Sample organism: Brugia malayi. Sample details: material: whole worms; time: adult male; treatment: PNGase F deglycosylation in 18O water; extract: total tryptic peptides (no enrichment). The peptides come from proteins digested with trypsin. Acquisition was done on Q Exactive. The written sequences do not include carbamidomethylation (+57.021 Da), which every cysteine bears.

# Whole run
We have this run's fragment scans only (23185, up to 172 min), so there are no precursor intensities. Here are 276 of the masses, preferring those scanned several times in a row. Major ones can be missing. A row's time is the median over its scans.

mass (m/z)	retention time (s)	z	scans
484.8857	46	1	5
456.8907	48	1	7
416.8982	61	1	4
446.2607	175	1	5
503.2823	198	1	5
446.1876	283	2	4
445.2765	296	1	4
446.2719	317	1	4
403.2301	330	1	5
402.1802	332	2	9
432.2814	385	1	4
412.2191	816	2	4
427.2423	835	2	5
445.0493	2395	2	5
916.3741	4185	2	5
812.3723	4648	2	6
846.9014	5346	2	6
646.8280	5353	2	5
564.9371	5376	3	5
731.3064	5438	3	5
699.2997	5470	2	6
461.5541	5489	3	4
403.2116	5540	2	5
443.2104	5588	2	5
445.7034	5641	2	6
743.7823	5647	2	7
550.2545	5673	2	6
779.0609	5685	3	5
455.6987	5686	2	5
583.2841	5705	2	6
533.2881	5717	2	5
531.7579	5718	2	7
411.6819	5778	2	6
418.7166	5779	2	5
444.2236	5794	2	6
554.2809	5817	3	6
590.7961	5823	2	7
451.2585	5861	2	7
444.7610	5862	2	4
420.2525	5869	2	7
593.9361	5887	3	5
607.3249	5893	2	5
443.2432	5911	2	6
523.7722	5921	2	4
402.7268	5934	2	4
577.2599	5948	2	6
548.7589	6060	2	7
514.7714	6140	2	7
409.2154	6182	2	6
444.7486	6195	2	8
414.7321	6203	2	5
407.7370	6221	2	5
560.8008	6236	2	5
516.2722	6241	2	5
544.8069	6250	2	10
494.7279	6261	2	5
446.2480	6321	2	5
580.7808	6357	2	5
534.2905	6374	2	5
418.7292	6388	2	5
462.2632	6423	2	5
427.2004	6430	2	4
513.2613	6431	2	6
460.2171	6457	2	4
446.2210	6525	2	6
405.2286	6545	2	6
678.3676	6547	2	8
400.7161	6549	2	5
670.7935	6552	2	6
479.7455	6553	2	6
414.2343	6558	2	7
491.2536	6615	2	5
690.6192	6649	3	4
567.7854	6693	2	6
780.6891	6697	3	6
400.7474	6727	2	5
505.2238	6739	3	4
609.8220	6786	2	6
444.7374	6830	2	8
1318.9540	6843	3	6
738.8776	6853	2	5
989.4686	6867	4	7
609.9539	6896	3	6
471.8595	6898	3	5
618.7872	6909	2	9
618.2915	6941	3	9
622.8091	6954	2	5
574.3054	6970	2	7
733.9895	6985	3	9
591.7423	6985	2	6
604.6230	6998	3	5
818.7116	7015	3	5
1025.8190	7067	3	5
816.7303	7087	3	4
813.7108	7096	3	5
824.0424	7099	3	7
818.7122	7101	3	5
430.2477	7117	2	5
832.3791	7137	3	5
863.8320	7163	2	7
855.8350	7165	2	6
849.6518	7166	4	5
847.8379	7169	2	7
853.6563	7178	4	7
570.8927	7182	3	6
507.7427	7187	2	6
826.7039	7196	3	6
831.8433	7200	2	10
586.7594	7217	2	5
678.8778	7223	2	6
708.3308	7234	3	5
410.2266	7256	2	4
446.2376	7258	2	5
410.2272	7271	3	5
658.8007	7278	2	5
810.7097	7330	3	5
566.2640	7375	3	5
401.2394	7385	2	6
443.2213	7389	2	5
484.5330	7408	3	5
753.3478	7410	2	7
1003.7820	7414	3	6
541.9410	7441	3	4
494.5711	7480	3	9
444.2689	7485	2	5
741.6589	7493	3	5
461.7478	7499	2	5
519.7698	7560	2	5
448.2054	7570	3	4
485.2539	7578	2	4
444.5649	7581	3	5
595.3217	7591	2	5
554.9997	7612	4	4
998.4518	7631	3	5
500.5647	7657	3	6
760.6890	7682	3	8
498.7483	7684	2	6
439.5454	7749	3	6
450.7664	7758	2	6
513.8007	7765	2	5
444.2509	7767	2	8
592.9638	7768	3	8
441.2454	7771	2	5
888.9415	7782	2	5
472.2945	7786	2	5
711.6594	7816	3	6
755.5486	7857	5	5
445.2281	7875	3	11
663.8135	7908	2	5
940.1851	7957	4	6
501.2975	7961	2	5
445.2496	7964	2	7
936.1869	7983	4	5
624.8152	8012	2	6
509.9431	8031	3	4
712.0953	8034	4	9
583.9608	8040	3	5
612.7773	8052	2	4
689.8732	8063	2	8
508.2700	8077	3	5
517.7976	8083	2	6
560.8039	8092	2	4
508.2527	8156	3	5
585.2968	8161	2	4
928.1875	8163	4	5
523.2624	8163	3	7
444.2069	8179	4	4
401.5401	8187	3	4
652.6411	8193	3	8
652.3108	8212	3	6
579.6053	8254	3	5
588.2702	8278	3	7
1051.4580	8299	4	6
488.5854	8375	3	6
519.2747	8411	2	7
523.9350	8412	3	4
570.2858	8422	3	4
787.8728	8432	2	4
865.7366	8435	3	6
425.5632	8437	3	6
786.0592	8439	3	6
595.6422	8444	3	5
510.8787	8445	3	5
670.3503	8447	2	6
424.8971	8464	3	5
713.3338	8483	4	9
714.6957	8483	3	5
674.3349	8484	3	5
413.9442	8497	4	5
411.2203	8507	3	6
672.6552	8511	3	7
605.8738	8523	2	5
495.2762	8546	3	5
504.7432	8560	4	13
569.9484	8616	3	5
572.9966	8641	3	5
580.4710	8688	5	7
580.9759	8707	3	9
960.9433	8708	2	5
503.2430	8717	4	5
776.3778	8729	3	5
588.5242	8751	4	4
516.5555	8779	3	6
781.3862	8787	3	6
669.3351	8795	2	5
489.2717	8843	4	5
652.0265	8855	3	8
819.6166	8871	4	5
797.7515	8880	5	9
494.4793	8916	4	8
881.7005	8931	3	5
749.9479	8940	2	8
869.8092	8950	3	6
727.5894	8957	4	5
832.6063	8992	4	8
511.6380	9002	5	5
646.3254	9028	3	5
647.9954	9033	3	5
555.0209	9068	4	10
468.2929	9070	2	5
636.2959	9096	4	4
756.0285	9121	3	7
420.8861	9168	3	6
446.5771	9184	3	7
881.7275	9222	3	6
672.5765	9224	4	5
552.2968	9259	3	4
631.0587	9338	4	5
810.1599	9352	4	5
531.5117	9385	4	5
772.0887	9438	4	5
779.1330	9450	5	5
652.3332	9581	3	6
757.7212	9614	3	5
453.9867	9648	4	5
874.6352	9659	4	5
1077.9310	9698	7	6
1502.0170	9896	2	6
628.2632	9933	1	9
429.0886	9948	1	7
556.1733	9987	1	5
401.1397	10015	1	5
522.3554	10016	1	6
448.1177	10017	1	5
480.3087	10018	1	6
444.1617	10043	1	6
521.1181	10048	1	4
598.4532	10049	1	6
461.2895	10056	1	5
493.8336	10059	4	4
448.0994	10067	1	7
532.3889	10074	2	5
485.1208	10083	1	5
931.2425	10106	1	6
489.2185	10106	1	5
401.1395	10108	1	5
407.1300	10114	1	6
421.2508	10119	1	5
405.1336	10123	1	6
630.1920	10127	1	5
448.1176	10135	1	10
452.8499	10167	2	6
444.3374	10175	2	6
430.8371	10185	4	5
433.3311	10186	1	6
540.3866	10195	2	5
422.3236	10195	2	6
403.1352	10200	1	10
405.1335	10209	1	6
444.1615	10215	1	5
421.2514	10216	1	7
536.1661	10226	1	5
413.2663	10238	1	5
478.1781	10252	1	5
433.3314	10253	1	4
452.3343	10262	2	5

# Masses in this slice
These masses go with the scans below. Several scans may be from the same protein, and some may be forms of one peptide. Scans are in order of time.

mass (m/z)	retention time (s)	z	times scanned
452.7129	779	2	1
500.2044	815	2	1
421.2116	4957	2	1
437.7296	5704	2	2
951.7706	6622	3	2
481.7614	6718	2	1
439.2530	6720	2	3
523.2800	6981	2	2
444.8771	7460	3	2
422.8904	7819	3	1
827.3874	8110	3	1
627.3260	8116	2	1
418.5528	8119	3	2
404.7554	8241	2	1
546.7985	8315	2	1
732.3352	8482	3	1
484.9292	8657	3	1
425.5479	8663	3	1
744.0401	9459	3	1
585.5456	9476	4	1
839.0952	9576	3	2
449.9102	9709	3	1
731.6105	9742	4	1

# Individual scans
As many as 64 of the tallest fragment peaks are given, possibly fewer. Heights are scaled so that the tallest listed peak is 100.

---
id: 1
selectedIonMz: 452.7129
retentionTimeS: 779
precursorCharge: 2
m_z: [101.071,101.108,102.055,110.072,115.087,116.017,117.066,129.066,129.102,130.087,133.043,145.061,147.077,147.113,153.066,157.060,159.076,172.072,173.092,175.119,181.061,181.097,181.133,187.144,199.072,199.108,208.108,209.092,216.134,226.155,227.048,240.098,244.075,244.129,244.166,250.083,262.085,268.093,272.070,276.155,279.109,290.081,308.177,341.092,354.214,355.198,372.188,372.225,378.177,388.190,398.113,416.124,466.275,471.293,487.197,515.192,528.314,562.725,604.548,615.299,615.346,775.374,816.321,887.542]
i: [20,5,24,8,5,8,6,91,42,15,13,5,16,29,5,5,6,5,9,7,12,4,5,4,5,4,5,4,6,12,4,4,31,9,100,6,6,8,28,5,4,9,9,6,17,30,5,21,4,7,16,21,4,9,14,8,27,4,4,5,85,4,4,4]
Leading candidate: ECSGVQPK
Reliability: 0.99
Protein: NADH dehydrogenase [ubiquinone] 1 alpha subcomplex subunit 2 (Bm6962, A0A0J9XKE0)
Labelled peaks: 101.071 imm Q, 101.108 imm K, 102.055 a1, 117.066 internal SG-CO, 129.102 y1-H2O, 130.087 y1-NH3, 133.043 imm C(cam), 145.061 internal SG, 147.113 y1, 226.155 y2-H2O, 244.129 internal SGV, 244.166 y2, 262.085 a2, 272.070 b2-H2O, 290.081 b2, 308.177 y6++, 354.214 y3-H2O, 355.198 y3-NH3, 372.188 internal SGVQ, 372.225 y3, 388.190 y7++, 416.124 b4-H2O, 471.293 y4, 515.192 b5-H2O, 528.314 y5, 615.346 y6, 775.374 y7

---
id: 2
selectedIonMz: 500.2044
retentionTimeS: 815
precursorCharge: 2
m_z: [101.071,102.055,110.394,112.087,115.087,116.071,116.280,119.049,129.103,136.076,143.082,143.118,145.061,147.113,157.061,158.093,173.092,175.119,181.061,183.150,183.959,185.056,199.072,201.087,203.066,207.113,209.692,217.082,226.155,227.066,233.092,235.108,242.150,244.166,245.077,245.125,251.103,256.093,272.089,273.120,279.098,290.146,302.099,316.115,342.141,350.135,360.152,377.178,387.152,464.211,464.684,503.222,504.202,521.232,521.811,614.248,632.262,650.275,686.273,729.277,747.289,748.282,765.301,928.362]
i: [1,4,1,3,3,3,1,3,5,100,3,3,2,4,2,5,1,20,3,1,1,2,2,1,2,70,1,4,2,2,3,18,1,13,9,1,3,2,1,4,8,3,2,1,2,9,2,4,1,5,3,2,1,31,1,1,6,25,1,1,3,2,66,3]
Leading candidate: AYDEGSSDR
Reliability: 0.99
Protein: 60S ribosomal protein L27 (Bma-rpl-27, A0A0J9Y3Y9)
Labelled peaks: 102.055 imm E, 112.087 imm R-NH3, 136.076 imm Y, 145.061 internal GS, 158.093 y1-NH3, 175.119 y1, 185.056 internal SD-H2O, 203.066 internal SD, 207.113 a2, 217.082 internal DE-CO, 227.066 internal DE-H2O, 235.108 b2, 245.077 internal DE, 251.103 internal YD-CO, 273.120 y2-NH3, 279.098 internal YD, 290.146 y2, 302.099 internal DEG, 350.135 b3, 360.152 y3-NH3, 377.178 y3, 464.211 y4, 464.684 y8++, 503.222 y5-H2O, 504.202 y5-NH3, 521.232 y5, 632.262 y6-H2O, 650.275 y6, 747.289 y7-H2O, 748.282 y7-NH3, 765.301 y7, 928.362 y8

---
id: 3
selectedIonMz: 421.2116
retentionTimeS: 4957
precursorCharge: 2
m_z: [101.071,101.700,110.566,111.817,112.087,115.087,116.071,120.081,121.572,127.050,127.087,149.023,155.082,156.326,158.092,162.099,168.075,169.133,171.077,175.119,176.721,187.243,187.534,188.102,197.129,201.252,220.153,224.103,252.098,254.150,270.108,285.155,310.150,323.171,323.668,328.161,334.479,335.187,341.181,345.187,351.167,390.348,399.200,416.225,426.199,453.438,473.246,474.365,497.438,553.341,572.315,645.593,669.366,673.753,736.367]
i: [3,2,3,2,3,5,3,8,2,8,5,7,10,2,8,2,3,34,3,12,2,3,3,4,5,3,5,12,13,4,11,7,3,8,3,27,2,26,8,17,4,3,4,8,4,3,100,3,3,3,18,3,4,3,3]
Leading candidate: DGPVGAP[+15.9949]GR
Reliability: 0.75
Protein: BMA-COL-182, isoform b (Bma-col-182, A0A1I9G8C1), if the peptide is right
Labelled peaks: 112.087 imm R-NH3, 127.087 internal GP-CO, 155.082 internal GP, 158.092 y1-NH3, 169.133 internal PV-CO, 171.077 internal P[+15.9949]G, 175.119 y1, 197.129 internal PV, 252.098 b3-H2O, 254.150 internal GPV, 270.108 b3, 328.161 y3-NH3, 335.187 y7++, 341.181 internal VGAP[+15.9949], 345.187 y3, 351.167 b4-H2O, 399.200 y4-NH3, 416.225 y4, 426.199 b5, 473.246 y5, 572.315 y6, 669.366 y7

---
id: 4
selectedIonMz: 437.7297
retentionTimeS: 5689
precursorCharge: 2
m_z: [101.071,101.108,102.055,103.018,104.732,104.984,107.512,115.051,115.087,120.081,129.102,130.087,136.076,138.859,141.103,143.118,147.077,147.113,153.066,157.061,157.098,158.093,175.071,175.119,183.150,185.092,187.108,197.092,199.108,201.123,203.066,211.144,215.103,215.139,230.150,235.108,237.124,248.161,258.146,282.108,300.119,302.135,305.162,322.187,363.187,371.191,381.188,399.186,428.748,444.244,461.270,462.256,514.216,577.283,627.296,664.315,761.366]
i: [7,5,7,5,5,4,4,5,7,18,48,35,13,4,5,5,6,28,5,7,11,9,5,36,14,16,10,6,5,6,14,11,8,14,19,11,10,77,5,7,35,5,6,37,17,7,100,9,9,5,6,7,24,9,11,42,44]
Leading candidate: LPSDVDTK
Reliability: 0.99
Protein: Bm2195, isoform a (Bm2196, A0A1P6BTH6)
Labelled peaks: 101.108 imm K, 129.102 y1-H2O, 130.087 y1-NH3, 147.113 y1, 157.098 internal PS-CO, 175.071 internal SD-CO, 183.150 a2, 185.092 internal PS, 187.108 internal DV-CO, 203.066 internal SD, 211.144 b2, 215.103 internal DV, 230.150 y2-H2O, 248.161 y2, 282.108 internal PSD-H2O, 300.119 internal PSD, 302.135 internal SDV, 363.187 y3, 381.188 y7++, 399.186 internal PSDV, 444.244 y4-H2O, 462.256 y4, 514.216 internal PSDVD, 577.283 y5, 627.296 b6, 664.315 y6, 761.366 y7

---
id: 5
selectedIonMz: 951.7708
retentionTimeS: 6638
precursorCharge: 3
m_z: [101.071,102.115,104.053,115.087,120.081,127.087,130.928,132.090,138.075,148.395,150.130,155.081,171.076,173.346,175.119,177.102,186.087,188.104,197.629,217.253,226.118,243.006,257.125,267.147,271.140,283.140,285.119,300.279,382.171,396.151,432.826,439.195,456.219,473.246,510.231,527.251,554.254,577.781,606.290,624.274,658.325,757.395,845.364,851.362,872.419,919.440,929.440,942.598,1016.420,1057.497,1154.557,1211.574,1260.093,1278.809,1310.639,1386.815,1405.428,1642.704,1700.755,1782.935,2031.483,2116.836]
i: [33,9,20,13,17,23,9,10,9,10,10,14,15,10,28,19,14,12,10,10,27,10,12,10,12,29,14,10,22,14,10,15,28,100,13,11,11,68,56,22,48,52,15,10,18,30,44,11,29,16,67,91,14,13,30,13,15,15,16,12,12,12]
Leading candidate: GFMGPP[+15.9949]GNAGNP[+15.9949]GTQGAVGPQGDVGQP[+15.9949]GQR
Reliability: 0.35
Protein: BMA-COL-182, isoform b (Bma-col-182, A0A1I9G8C1), if the peptide is right
Labelled peaks: 101.071 imm Q, 104.053 imm M, 120.081 imm F, 127.087 internal GP-CO, 155.081 internal GP, 171.076 internal P[+15.9949]G, 175.119 y1, 177.102 a2, 186.087 internal NA, 226.118 internal PQ, 257.125 internal QGA, 283.140 internal GPQ, 285.119 internal P[+15.9949]GN, 382.171 internal PP[+15.9949]GN, 456.219 y4-NH3, 473.246 y4, 510.231 internal PP[+15.9949]GNAG, 554.254 internal PQGDVG, 577.781 y11++, 606.290 y12++, 658.325 y6, 757.395 y7, 845.364 b9, 872.419 y8, 919.440 y19++, 929.440 y9, 1016.420 b11, 1057.497 y10, 1154.557 y11, 1211.574 y12, 1310.639 y13, 1642.704 b18

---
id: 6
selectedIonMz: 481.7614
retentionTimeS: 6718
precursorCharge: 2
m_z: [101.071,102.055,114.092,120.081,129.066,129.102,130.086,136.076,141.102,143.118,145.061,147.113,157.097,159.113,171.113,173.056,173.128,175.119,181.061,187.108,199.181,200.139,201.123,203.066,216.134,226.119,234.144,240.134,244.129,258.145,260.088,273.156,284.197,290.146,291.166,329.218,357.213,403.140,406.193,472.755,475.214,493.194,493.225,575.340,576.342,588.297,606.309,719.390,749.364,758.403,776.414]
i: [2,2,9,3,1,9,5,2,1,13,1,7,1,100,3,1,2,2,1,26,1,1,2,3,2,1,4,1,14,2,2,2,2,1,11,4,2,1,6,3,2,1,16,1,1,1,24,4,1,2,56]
Leading candidate: SVGIISDGSK
Reliability: 0.99
Protein: Sodium/potassium-transporting ATPase subunit alpha (bma-eat-6, A0A0K0J331)
Labelled peaks: 129.102 y1-H2O, 130.086 y1-NH3, 143.118 internal GI-CO, 145.061 internal GS, 147.113 y1, 157.097 internal VG, 159.113 a2, 171.113 internal GI, 173.056 internal DG, 173.128 internal IS-CO, 187.108 b2, 201.123 internal IS, 203.066 internal SD, 216.134 a3, 226.119 b3-H2O, 234.144 y2, 244.129 b3, 260.088 internal SDG, 273.156 y3-H2O, 284.197 internal GII, 291.166 y3, 329.218 a4, 357.213 b4, 406.193 y4, 472.755 precursor-H2O++, 475.214 y5-H2O, 493.225 y5, 588.297 y6-H2O, 606.309 y6, 719.390 y7, 758.403 y8-H2O, 776.414 y8

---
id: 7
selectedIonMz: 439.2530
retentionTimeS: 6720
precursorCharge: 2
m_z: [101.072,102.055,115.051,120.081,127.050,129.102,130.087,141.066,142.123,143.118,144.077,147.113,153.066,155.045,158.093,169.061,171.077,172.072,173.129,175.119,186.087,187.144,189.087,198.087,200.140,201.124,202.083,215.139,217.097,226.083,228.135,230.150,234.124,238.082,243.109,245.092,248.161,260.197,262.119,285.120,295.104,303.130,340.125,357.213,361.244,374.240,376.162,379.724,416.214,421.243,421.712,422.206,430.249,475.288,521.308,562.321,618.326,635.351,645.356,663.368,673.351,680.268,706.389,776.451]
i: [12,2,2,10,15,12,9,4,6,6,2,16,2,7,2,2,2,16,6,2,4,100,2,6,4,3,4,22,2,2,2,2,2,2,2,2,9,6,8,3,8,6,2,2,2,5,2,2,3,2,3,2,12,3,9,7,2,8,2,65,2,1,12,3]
Leading candidate: TLTSNLTK
Reliability: 0.99
Protein: Bm2195, isoform a (Bm2196, A0A1P6BTH6)
Labelled peaks: 129.102 y1-H2O, 130.087 y1-NH3, 147.113 y1, 171.077 internal TS-H2O, 187.144 a2, 189.087 internal TS, 200.140 internal NL-CO, 202.083 internal SN, 215.139 b2, 228.135 internal NL, 230.150 y2-H2O, 248.161 y2, 285.120 internal TSN-H2O, 303.130 internal TSN, 361.244 y3, 379.724 y7-H2O++, 416.214 internal LTSN, 430.249 precursor-H2O++, 475.288 y4, 562.321 y5, 645.356 y6-H2O, 663.368 y6, 776.451 y7

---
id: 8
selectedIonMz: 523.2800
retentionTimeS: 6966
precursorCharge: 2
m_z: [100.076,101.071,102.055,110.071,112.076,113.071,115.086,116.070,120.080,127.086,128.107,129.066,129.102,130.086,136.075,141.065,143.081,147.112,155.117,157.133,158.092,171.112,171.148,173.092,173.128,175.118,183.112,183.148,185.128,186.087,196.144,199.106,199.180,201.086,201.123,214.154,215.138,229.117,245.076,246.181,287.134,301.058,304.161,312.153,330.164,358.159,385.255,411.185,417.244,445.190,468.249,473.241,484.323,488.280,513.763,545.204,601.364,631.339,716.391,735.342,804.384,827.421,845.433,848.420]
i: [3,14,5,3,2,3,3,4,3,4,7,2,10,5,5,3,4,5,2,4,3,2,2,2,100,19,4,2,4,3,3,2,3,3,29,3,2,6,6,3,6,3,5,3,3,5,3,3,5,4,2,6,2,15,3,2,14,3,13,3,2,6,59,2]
Leading candidate: TVEDIAIER
Reliability: 0.99
Protein: Sodium/potassium-transporting ATPase subunit alpha (bma-eat-6, A0A0K0J331)
Labelled peaks: 102.055 imm E, 157.133 internal IA-CO, 158.092 y1-NH3, 173.128 a2, 175.118 y1, 183.112 b2-H2O, 185.128 internal IA, 201.123 b2, 229.117 internal VE, 245.076 internal ED, 287.134 y2-NH3, 304.161 y2, 312.153 b3-H2O, 330.164 b3, 358.159 internal EDI, 417.244 y3, 445.190 b4, 488.280 y4, 601.364 y5, 716.391 y6, 827.421 y7-H2O, 845.433 y7

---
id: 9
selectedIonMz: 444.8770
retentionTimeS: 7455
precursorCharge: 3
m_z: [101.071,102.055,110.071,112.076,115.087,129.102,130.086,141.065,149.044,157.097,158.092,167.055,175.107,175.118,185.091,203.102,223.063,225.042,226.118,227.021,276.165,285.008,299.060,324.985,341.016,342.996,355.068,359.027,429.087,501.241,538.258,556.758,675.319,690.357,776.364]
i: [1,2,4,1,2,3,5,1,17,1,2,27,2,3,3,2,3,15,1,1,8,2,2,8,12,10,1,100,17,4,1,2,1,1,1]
Leading candidate: TTEPQTHFDTR
Reliability: 0.90
Protein: BMA-RPN-3 (bma-rpn-3, A0A0J9Y767)
Labelled peaks: 101.071 imm Q, 102.055 imm E, 110.071 imm H, 158.092 y1-NH3, 175.107 a2, 175.118 y1, 185.091 b2-H2O, 203.102 b2, 276.165 y2, 501.241 y8++, 538.258 y4, 556.758 y9-H2O++, 675.319 y5, 776.364 y6

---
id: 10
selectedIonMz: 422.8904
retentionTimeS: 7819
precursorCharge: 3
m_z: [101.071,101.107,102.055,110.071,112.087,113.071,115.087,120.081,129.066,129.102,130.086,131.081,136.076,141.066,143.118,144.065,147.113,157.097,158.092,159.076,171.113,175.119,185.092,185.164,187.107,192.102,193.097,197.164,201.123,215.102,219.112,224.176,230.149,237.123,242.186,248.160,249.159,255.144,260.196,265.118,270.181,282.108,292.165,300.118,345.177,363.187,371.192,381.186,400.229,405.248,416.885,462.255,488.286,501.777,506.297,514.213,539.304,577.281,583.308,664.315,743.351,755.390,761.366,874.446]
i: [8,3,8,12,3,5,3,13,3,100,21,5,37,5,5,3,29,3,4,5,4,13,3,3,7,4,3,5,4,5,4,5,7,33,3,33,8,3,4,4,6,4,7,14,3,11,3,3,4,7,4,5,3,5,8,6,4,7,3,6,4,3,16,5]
Relative to scan 4, the neutral mass is about 392.20 Da heavier. The peaks in common include that scan's y1, y2, y3, y4, y5, y6, y7 and y7++.
Leading candidate: TYKLPSDVDTK
Reliability: 0.99
Protein: Bm2195, isoform a (Bm2196, A0A1P6BTH6)
Labelled peaks: 101.107 imm K, 129.102 y1-H2O, 130.086 y1-NH3, 136.076 imm Y, 147.113 y1, 157.097 internal PS-CO, 185.092 internal PS, 187.107 internal DV-CO, 215.102 internal DV, 230.149 y2-H2O, 237.123 a2, 242.186 internal KL, 248.160 y2, 265.118 b2, 282.108 internal PSD-H2O, 292.165 internal YK, 300.118 internal PSD, 345.177 y3-H2O, 363.187 y3, 381.186 y7++, 405.248 internal YKL, 416.885 precursor-H2O+++, 462.255 y4, 488.286 b4-H2O, 501.777 y9++, 506.297 b4, 514.213 internal PSDVD, 577.281 y5, 583.308 y10++, 664.315 y6, 743.351 y7-H2O, 761.366 y7, 874.446 y8

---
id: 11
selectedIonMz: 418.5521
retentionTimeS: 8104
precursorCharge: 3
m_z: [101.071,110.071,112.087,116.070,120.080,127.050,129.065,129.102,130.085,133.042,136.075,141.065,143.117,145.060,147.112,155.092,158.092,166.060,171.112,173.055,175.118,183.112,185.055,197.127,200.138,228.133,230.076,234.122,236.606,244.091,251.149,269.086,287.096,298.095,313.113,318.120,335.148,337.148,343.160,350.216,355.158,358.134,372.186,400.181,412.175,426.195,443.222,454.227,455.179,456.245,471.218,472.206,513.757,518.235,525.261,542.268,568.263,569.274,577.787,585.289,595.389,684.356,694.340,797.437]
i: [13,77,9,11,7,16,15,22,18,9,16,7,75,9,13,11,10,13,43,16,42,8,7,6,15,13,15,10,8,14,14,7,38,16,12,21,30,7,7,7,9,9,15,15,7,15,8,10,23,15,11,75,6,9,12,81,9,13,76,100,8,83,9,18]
Leading candidate: VAGDNLVIHCR
Reliability: 0.99
Protein: Bm2195, isoform a (Bm2196, A0A1P6BTH6)
Labelled peaks: 101.071 internal AG-CO, 110.071 imm H, 112.087 imm R-NH3, 129.065 internal AG, 133.042 imm C(cam), 143.117 a2, 145.060 internal GD-CO, 158.092 y1-NH3, 171.112 b2, 173.055 internal GD, 175.118 y1, 200.138 a3, 228.133 b3, 230.076 internal DN, 236.606 y3++, 244.091 internal AGD, 251.149 internal IH, 287.096 internal GDN, 298.095 internal HC, 318.120 y2-NH3, 335.148 y2, 343.160 b4, 350.216 internal VIH, 358.134 internal AGDN, 400.181 internal GDNL, 455.179 y3-NH3, 456.245 y7++, 472.206 y3, 513.757 y8++, 542.268 y9++, 568.263 y4-NH3, 569.274 y10-NH3++, 577.787 y10++, 585.289 y4, 684.356 y5, 797.437 y6

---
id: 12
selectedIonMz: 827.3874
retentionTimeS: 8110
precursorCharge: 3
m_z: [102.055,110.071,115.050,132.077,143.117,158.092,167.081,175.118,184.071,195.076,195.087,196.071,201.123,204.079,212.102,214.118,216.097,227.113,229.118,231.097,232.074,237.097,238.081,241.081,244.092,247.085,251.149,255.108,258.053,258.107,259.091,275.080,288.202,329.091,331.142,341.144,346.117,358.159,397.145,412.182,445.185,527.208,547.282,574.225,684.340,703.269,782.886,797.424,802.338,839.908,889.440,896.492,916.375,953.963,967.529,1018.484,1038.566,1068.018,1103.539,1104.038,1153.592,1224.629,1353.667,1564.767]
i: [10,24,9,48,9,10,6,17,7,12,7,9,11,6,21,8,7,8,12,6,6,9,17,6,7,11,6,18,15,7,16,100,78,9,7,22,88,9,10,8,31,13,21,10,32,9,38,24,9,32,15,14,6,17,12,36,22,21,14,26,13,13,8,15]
Leading candidate: NCAVEEVNPNEADAAVIHGSDLR
Reliability: 0.99
Protein: Sodium/potassium-transporting ATPase subunit alpha (bma-eat-6, A0A0K0J331)
Labelled peaks: 102.055 imm E, 110.071 imm H, 158.092 y1-NH3, 175.118 y1, 195.087 internal HG, 201.123 internal VE-CO, 204.079 internal CA-CO, 212.102 internal NP, 214.118 internal VN, 216.097 internal NE-CO, 229.118 internal VE, 231.097 internal EE-CO, 232.074 internal CA, 241.081 internal EE-H2O, 244.092 internal NE, 247.085 a2, 251.149 internal IH, 258.053 b2-NH3, 258.107 internal ADA, 259.091 internal EE, 275.080 b2, 288.202 y2, 329.091 b3-NH3, 331.142 internal CAV, 341.144 internal PNE, 346.117 b3, 358.159 internal VEE, 397.145 internal HGSD, 412.182 internal PNEA, 445.185 b4, 527.208 internal PNEAD, 547.282 y5, 574.225 b5, 684.340 y6, 703.269 b6, 782.886 y15++, 797.424 y7, 802.338 b7, 839.908 y16++, 889.440 y17++, 896.492 y8, 916.375 b8, 953.963 y18++, 967.529 y9, 1018.484 y19++, 1038.566 y10, 1068.018 y20++, 1103.539 y21++, 1104.038 y21++ iso1, 1153.592 y11, 1224.629 y12, 1353.667 y13, 1564.767 y15

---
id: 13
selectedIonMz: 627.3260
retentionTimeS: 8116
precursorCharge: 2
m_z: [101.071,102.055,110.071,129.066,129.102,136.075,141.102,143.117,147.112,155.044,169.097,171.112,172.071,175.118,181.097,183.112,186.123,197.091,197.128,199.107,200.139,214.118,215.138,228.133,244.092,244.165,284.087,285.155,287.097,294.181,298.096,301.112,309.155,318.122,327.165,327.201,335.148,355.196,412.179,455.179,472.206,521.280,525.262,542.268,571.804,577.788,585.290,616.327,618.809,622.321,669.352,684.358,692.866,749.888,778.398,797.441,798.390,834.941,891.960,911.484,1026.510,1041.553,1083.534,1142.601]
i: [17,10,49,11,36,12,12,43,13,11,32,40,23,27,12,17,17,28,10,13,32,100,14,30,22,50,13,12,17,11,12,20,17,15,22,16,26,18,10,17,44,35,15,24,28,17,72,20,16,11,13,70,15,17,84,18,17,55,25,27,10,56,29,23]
Same neutral mass as scan 11, in a different charge state and at about the same time. The peaks in common include that scan's y1, y2, y3, y4, y5, y6, y9++ and y10++.
Leading candidate: VAGDNLVIHCR
Reliability: 0.99
Protein: Bm2195, isoform a (Bm2196, A0A1P6BTH6)
Labelled peaks: 110.071 imm H, 143.117 a2, 171.112 b2, 175.118 y1, 200.139 a3, 228.133 b3, 244.092 internal AGD, 287.097 internal GDN, 318.122 y2-NH3, 335.148 y2, 455.179 y3-NH3, 472.206 y3, 542.268 y9++, 577.788 y10++, 585.290 y4, 618.809 precursor-NH3++, 669.352 b7, 684.358 y5, 797.441 y6, 911.484 y7, 1026.510 y8, 1083.534 y9
Likely also present: VNLGNELTPTQVKDEPK/3 at m/z 628.00, with 147.112 y1, 214.118 b2, 244.165 y2, 327.201 b3, 616.327 y5, 1041.553 y9, 1142.601 y10

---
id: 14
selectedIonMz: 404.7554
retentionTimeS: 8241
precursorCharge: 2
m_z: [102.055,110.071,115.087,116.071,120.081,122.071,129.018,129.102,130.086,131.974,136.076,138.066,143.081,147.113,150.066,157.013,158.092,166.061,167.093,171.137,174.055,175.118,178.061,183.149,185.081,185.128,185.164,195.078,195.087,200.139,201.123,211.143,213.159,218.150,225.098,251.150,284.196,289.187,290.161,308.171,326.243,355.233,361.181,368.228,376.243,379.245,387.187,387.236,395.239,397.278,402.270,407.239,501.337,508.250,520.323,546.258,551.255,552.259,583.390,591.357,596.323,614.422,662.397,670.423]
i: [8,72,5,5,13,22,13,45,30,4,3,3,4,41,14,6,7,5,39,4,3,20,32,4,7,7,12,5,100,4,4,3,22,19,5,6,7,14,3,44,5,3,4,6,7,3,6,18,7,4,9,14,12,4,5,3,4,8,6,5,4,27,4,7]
Leading candidate: GHLVIAAK
Reliability: 0.99
Protein: Bm2195, isoform a (Bm2196, A0A1P6BTH6)
Labelled peaks: 110.071 imm H, 115.087 internal AA-CO, 129.102 y1-H2O, 130.086 y1-NH3, 143.081 internal AA, 147.113 y1, 167.093 a2, 185.128 internal IA, 185.164 internal LV-CO, 195.087 b2, 200.139 y2-H2O, 201.123 y2-NH3, 213.159 internal LV, 218.150 y2, 251.150 internal HL, 284.196 internal VIA, 289.187 y3, 290.161 b3-H2O, 308.171 b3, 326.243 internal LVI, 355.233 internal VIAA, 376.243 y7++, 379.245 a4, 397.278 internal LVIA, 402.270 y4, 407.239 b4, 501.337 y5, 520.323 b5, 591.357 b6, 614.422 y6, 662.397 b7

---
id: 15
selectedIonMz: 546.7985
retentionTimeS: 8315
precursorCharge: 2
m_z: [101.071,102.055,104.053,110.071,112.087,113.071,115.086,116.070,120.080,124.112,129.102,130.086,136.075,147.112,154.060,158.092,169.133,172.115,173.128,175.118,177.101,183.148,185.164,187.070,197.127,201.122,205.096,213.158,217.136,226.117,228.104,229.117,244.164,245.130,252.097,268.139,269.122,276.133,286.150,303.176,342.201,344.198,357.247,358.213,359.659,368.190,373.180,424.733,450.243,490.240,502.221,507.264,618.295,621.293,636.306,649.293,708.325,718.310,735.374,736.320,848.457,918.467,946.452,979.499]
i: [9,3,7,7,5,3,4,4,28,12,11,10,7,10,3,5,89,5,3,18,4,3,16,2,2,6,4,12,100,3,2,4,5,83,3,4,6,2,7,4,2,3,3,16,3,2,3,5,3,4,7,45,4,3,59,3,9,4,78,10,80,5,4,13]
Leading candidate: LMIVEGFQR
Reliability: 0.99
Protein: Sodium/potassium-transporting ATPase subunit alpha (bma-eat-6, A0A0K0J331)
Labelled peaks: 101.071 imm Q, 102.055 imm E, 104.053 imm M, 112.087 imm R-NH3, 120.080 imm F, 158.092 y1-NH3, 175.118 y1, 177.101 internal GF-CO, 185.164 internal IV-CO, 187.070 internal EG, 201.122 internal VE-CO, 205.096 internal GF, 213.158 internal IV, 217.136 a2, 229.117 internal VE, 245.130 b2, 276.133 internal FQ, 286.150 y2-NH3, 303.176 y2, 342.201 internal IVE, 344.198 internal MIV, 358.213 b3, 368.190 y6++, 424.733 y7++, 450.243 y3, 490.240 y4-NH3, 507.264 y4, 618.295 y5-H2O, 636.306 y5, 735.374 y6, 848.457 y7, 918.467 b8, 979.499 y8

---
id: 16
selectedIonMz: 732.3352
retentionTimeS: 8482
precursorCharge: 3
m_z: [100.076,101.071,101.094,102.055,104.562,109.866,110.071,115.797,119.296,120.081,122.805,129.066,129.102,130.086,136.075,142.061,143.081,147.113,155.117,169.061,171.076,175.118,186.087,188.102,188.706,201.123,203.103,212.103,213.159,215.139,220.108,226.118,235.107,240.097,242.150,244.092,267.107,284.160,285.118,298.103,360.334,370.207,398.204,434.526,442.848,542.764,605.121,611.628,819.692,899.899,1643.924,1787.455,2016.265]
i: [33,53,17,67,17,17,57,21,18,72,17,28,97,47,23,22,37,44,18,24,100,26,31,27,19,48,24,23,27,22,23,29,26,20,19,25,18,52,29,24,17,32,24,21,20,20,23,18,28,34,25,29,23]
Leading candidate: unknown

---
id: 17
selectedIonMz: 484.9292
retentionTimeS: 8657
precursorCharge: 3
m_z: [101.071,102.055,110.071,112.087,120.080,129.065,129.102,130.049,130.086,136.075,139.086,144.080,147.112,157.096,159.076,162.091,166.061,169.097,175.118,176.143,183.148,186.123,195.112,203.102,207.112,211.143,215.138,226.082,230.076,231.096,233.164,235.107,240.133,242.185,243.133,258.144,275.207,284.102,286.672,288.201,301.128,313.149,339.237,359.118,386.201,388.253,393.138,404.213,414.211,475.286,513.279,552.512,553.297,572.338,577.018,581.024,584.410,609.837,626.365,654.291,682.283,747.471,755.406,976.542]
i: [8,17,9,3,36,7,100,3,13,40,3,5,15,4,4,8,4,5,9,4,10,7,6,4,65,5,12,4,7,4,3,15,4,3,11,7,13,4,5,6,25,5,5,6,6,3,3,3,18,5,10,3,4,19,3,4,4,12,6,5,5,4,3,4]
Leading candidate: SFIENDYVPLKK
Reliability: 0.99
Protein: NADH dehydrogenase [ubiquinone] 1 alpha subcomplex subunit 2 (Bm6962, A0A0J9XKE0)
Labelled peaks: 102.055 imm E, 120.080 imm F, 129.102 y1-H2O, 130.086 y1-NH3, 136.075 imm Y, 147.112 y1, 207.112 a2, 235.107 b2, 275.207 y2, 339.237 internal PLK, 359.118 internal END, 393.138 internal NDY, 553.297 y9++, 584.410 y5, 609.837 y10++, 747.471 y6, 976.542 y8
Likely also present: YHLVIEQPSAGIK/3 at m/z 485.61, with 301.128 b2, 388.253 y4, 414.211 b3, 475.286 y5, 513.279 b4, 572.338 y6, 626.365 b5, 755.406 b6

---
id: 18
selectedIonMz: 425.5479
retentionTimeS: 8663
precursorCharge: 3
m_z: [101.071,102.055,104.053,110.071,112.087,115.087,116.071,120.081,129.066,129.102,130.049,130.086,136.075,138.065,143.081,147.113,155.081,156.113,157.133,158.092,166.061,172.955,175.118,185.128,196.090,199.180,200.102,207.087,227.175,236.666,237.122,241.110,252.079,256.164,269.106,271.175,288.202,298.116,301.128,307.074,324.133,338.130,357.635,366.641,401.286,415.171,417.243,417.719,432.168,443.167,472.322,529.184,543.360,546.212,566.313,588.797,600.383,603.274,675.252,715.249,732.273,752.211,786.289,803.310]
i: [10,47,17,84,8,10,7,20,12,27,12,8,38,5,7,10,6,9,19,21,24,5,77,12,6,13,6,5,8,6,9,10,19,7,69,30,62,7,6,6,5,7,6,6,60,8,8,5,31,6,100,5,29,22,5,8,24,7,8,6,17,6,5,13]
Leading candidate: MHYNEGAALLR
Reliability: 0.99
Protein: Bm6355 (bma-szy-2, A0A0H5S6A2)
Labelled peaks: 101.071 internal GA-CO, 102.055 imm E, 104.053 imm M, 110.071 imm H, 112.087 imm R-NH3, 115.087 internal AA-CO, 129.066 internal GA, 136.075 imm Y, 143.081 internal AA, 157.133 internal AL-CO, 158.092 y1-NH3, 175.118 y1, 185.128 internal AL, 199.180 internal LL-CO, 200.102 internal GAA, 227.175 internal LL, 236.666 y4++, 241.110 a2, 256.164 internal AAL, 269.106 b2, 271.175 y2-NH3, 288.202 y2, 301.128 internal HY, 338.130 b5++, 357.635 b6-H2O++, 366.641 b6++, 401.286 y3, 415.171 internal HYN, 432.168 b3, 472.322 y4, 529.184 b4-NH3, 543.360 y5, 546.212 b4, 600.383 y6, 675.252 b5, 715.249 b6-NH3, 732.273 b6, 786.289 b7-NH3, 803.310 b7

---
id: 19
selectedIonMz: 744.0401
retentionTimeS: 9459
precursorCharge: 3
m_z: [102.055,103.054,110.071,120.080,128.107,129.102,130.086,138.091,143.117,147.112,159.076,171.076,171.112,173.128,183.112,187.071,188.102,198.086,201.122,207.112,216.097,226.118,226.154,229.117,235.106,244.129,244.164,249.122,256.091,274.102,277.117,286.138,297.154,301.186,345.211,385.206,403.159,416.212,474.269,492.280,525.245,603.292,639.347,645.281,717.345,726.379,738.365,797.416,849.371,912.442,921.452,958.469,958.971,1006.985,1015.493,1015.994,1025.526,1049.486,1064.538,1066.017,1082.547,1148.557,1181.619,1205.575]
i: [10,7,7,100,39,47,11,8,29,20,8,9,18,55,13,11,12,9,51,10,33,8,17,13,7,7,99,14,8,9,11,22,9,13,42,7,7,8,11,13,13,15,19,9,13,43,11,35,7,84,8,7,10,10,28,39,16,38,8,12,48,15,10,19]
Leading candidate: VTNTNDKFEVGLDASFFTPK
Reliability: 0.99
Protein: Bm2195, isoform a (Bm2196, A0A1P6BTH6)
Labelled peaks: 102.055 imm E, 120.080 imm F, 129.102 y1-H2O, 130.086 y1-NH3, 143.117 internal GL-CO, 147.112 y1, 159.076 internal AS, 171.112 internal GL, 173.128 a2, 183.112 b2-H2O, 187.071 internal DA, 188.102 internal TN-CO, 198.086 internal TN-H2O, 201.122 b2, 207.112 internal SF-CO, 216.097 internal TN, 226.154 y2-H2O, 229.117 internal EV, 235.106 internal SF, 244.129 internal DK, 244.164 y2, 249.122 internal FT, 256.091 internal DAS-H2O, 274.102 internal DAS, 277.117 internal FE, 286.138 internal EVG, 297.154 b3-H2O, 345.211 y3, 385.206 internal VGLD, 416.212 b4, 474.269 y4-H2O, 492.280 y4, 525.245 b9++, 603.292 b11++, 639.347 y5, 645.281 b6, 717.345 b13++, 726.379 y6, 738.365 precursor-NH3+++, 797.416 y7, 912.442 y8, 958.469 y17++, 958.971 y17++ iso1, 1006.985 y18-NH3++, 1015.493 y18++, 1015.994 y18++ iso1, 1025.526 y9, 1049.486 b9, 1064.538 y10-H2O, 1066.017 y19++, 1082.547 y10, 1148.557 b10, 1181.619 y11, 1205.575 b11

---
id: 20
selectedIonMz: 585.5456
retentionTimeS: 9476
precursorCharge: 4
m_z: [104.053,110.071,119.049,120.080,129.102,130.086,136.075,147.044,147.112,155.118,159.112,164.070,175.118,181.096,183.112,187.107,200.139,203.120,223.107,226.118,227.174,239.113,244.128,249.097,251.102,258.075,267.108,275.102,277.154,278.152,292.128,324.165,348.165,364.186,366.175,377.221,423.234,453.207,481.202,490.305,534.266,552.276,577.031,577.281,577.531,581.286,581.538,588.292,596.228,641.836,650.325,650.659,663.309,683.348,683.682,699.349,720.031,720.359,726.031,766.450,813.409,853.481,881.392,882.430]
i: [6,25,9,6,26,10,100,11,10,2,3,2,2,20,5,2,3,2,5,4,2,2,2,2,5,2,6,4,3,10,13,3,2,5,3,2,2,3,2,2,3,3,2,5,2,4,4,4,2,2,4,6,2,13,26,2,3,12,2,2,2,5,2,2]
Leading candidate: YQVSVHEVDDADKSYLLVMK
Reliability: 0.99
Protein: Sodium/potassium-transporting ATPase subunit alpha (bma-eat-6, A0A0K0J331)
Labelled peaks: 104.053 imm M, 110.071 imm H, 129.102 y1-H2O, 130.086 y1-NH3, 136.075 imm Y, 147.112 y1, 159.112 internal VS-CO, 187.107 internal VS, 223.107 internal SY-CO, 227.174 internal LL, 239.113 internal HE-CO, 244.128 internal DK, 249.097 internal HE-H2O, 251.102 internal SY, 267.108 internal HE, 275.102 b2-NH3, 277.154 internal YL, 278.152 y2, 292.128 b2, 324.165 internal SVH, 348.165 internal VHE-H2O, 364.186 internal SYL, 366.175 internal VHE, 377.221 y3, 423.234 internal VSVH, 453.207 internal SVHE, 481.202 internal HEVD, 490.305 y4, 581.286 precursor-NH3++++, 581.538 precursor-NH3++++ iso1, 588.292 y15+++, 641.836 y11++, 650.325 y17+++, 650.659 y17+++ iso1, 683.348 y18+++, 683.682 y18+++ iso1, 699.349 y12++, 726.031 y19+++, 766.450 y6, 813.409 y14++, 853.481 y7

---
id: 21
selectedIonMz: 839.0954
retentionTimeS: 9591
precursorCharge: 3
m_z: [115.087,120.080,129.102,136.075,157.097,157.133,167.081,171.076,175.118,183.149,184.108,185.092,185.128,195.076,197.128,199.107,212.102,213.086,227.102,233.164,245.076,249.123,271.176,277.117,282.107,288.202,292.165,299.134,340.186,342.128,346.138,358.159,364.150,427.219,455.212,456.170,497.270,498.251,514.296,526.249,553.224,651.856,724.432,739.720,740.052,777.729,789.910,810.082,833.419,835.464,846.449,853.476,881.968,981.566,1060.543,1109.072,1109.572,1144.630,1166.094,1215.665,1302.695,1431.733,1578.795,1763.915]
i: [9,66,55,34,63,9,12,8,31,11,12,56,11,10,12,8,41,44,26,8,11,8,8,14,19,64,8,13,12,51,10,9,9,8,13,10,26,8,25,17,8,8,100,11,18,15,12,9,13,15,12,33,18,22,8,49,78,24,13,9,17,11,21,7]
Leading candidate: SPNPDEIALFESAYKEPIPEIR
Reliability: 0.99
Protein: Bm6201 (Bm6201, A0A0H5S906)
Labelled peaks: 120.080 imm F, 136.075 imm Y, 157.097 a2, 157.133 internal IA-CO, 167.081 b2-H2O, 175.118 y1, 184.108 internal PN-CO, 185.092 b2, 185.128 internal IA, 199.107 internal EP-CO, 212.102 internal PN, 213.086 internal PD, 227.102 internal EP, 245.076 internal DE, 249.123 internal FE-CO, 271.176 y2-NH3, 277.117 internal FE, 282.107 b3-NH3, 288.202 y2, 292.165 internal YK, 299.134 b3, 340.186 internal EPI, 342.128 internal PDE, 346.138 internal FES-H2O, 358.159 internal DEI, 364.150 internal FES, 455.212 internal PDEI, 456.170 internal NPDE, 497.270 y4-NH3, 514.296 y4, 526.249 internal PDEIA, 553.224 internal PNPDE, 651.856 y11++, 724.432 y6, 739.720 y19+++, 740.052 y19+++ iso1, 777.729 y20+++, 789.910 y13++, 810.082 y21+++, 833.419 precursor-NH3+++, 835.464 y7-H2O, 846.449 y14++, 853.476 y7, 881.968 y15++, 981.566 y8, 1060.543 y18++, 1109.072 y19++, 1109.572 y19++ iso1, 1144.630 y9, 1166.094 y20++, 1215.665 y10, 1302.695 y11, 1431.733 y12, 1578.795 y13

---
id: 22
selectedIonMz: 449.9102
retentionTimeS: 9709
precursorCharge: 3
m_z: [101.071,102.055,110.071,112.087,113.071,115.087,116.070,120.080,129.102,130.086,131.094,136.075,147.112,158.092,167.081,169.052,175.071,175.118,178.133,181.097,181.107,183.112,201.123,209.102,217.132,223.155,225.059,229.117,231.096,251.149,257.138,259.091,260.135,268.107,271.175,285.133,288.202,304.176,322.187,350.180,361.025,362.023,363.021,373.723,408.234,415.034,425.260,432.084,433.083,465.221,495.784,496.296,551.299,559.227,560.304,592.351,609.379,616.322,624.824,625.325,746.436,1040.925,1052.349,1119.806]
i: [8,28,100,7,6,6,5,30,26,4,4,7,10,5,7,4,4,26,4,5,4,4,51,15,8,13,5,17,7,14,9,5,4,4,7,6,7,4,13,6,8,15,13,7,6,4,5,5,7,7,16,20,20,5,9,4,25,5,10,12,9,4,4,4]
Leading candidate: VEEPFHLAHLR
Reliability: 0.99
Protein: Uncharacterized protein (Bm17771, A0A5S6PEE6)
Labelled peaks: 102.055 imm E, 110.071 imm H, 112.087 imm R-NH3, 120.080 imm F, 158.092 y1-NH3, 175.118 y1, 181.107 internal AH-CO, 201.123 a2, 209.102 internal AH, 223.155 internal HL-CO, 229.117 b2, 231.096 internal EE-CO, 251.149 internal HL, 257.138 internal FH-CO, 259.091 internal EE, 271.175 y2-NH3, 285.133 internal FH, 288.202 y2, 322.187 internal HLA, 373.723 y6++, 408.234 y3-NH3, 425.260 y3, 495.784 y8++, 496.296 y4, 551.299 y9-H2O++, 560.304 y9++, 592.351 y5-NH3, 609.379 y5, 624.824 y10++, 625.325 y10++ iso1, 746.436 y6

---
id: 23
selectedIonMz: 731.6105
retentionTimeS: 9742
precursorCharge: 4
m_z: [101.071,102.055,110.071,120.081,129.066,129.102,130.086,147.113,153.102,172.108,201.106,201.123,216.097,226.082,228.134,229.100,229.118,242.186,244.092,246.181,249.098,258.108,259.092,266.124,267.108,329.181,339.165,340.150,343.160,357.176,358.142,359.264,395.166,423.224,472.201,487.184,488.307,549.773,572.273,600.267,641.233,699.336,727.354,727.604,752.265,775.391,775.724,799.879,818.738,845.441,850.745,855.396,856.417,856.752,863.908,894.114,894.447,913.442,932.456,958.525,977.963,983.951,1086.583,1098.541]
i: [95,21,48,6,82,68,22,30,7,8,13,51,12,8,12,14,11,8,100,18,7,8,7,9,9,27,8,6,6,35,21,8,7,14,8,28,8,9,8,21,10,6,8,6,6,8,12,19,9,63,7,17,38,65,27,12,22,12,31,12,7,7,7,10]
Leading candidate: GADINELKQEVQMDEHQIPMEELVK
Reliability: 0.99
Protein: Sodium/potassium-transporting ATPase subunit alpha (bma-eat-6, A0A0K0J331)
Labelled peaks: 101.071 a2, 102.055 imm E, 110.071 imm H, 129.066 b2, 129.102 y1-H2O, 130.086 y1-NH3, 147.113 y1, 201.106 internal PM-CO, 201.123 internal DI-CO, 216.097 a3, 226.082 b3-H2O, 228.134 internal IN, 229.100 internal PM, 229.118 internal DI, 242.186 internal LK, 244.092 b3, 246.181 y2, 249.098 internal EH-H2O, 258.108 internal QE, 259.092 internal EE, 266.124 internal HQ, 267.108 internal EH, 329.181 a4, 339.165 b4-H2O, 343.160 internal DIN, 357.176 b4, 358.142 internal PME, 359.264 y3, 395.166 internal EHQ, 423.224 y7++, 472.201 internal DINE, 487.184 internal PMEE, 488.307 y4, 549.773 b10++, 600.267 b6, 699.336 internal PMEELV, 727.354 precursor-NH3++++, 727.604 precursor-NH3++++ iso1, 775.391 y19+++, 775.724 y19+++ iso1, 799.879 y13++, 845.441 y7, 855.396 y14-NH3++, 856.417 y21+++, 856.752 y21+++ iso1, 863.908 y14++, 894.114 y22+++, 894.447 y22+++ iso1, 913.442 y15++, 932.456 y23+++, 958.525 y8, 977.963 y16++, 1086.583 y9, 1098.541 b10

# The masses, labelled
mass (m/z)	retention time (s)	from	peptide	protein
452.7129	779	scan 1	ECSGVQPK	NADH dehydrogenase [ubiquinone] 1 alpha subcomplex subunit 2 (A0A0J9XKE0)
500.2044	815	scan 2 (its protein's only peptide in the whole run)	AYDEGSSDR	Bma-rpl-27 (rests on one peptide)
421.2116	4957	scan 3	DGPVGAP[+15.9949]GR (uncertain)	Bma-col-182, if the peptide is right
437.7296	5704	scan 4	LPSDVDTK	Bm2195, isoform a (A0A1P6BTH6)
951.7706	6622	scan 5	GFMGPP[+15.9949]GNAGNP[+15.9949]GTQGAVGPQGDVGQP[+15.9949]GQR (only a guess)	Bma-col-182, if the peptide is right
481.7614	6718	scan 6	SVGIISDGSK	bma-eat-6
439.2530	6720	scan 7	TLTSNLTK	Bm2195, isoform a (A0A1P6BTH6)
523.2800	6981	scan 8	TVEDIAIER	bma-eat-6
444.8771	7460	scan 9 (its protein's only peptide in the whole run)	TTEPQTHFDTR	bma-rpn-3 (rests on one peptide)
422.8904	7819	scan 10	TYKLPSDVDTK	Bm2195, isoform a (A0A1P6BTH6)
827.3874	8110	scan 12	NCAVEEVNPNEADAAVIHGSDLR	bma-eat-6
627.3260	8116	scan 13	VAGDNLVIHCR	Bm2195, isoform a (A0A1P6BTH6)
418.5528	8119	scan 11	VAGDNLVIHCR	Bm2195, isoform a (A0A1P6BTH6)
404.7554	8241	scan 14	GHLVIAAK	Bm2195, isoform a (A0A1P6BTH6)
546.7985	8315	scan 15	LMIVEGFQR	bma-eat-6
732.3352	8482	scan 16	no label	-
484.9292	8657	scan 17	SFIENDYVPLKK	NADH dehydrogenase [ubiquinone] 1 alpha subcomplex subunit 2 (A0A0J9XKE0)
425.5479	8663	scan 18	MHYNEGAALLR	bma-szy-2
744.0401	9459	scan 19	VTNTNDKFEVGLDASFFTPK	Bm2195, isoform a (A0A1P6BTH6)
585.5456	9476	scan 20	YQVSVHEVDDADKSYLLVMK	bma-eat-6
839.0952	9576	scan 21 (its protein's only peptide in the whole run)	SPNPDEIALFESAYKEPIPEIR	Bm6201 (A0A0H5S906) (rests on one peptide)
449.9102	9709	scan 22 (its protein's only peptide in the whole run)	VEEPFHLAHLR	Uncharacterized protein (A0A5S6PEE6) (rests on one peptide)
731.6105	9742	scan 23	GADINELKQEVQMDEHQIPMEELVK	bma-eat-6

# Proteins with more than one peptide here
- Scans 1 and 17: 2 peptides of NADH dehydrogenase [ubiquinone] 1 alpha subcomplex subunit 2 (Bm6962, A0A0J9XKE0). These scans cover residues 34-45 and 56-63 of its 99 residues.
- Scans 4, 7, 10, 11, 13, 14 and 19: 6 peptides of Bm2195, isoform a (Bm2196, A0A1P6BTH6). These scans cover residues 69-88, 94-104, 122-140 and 142-149 of its 152 residues.
- Scans 6, 8, 12, 15, 20 and 23: 6 peptides of Sodium/potassium-transporting ATPase subunit alpha (bma-eat-6, A0A0K0J331). These scans cover residues 18-42, 478-497, 619-660 and 688-696 of its 1012 residues.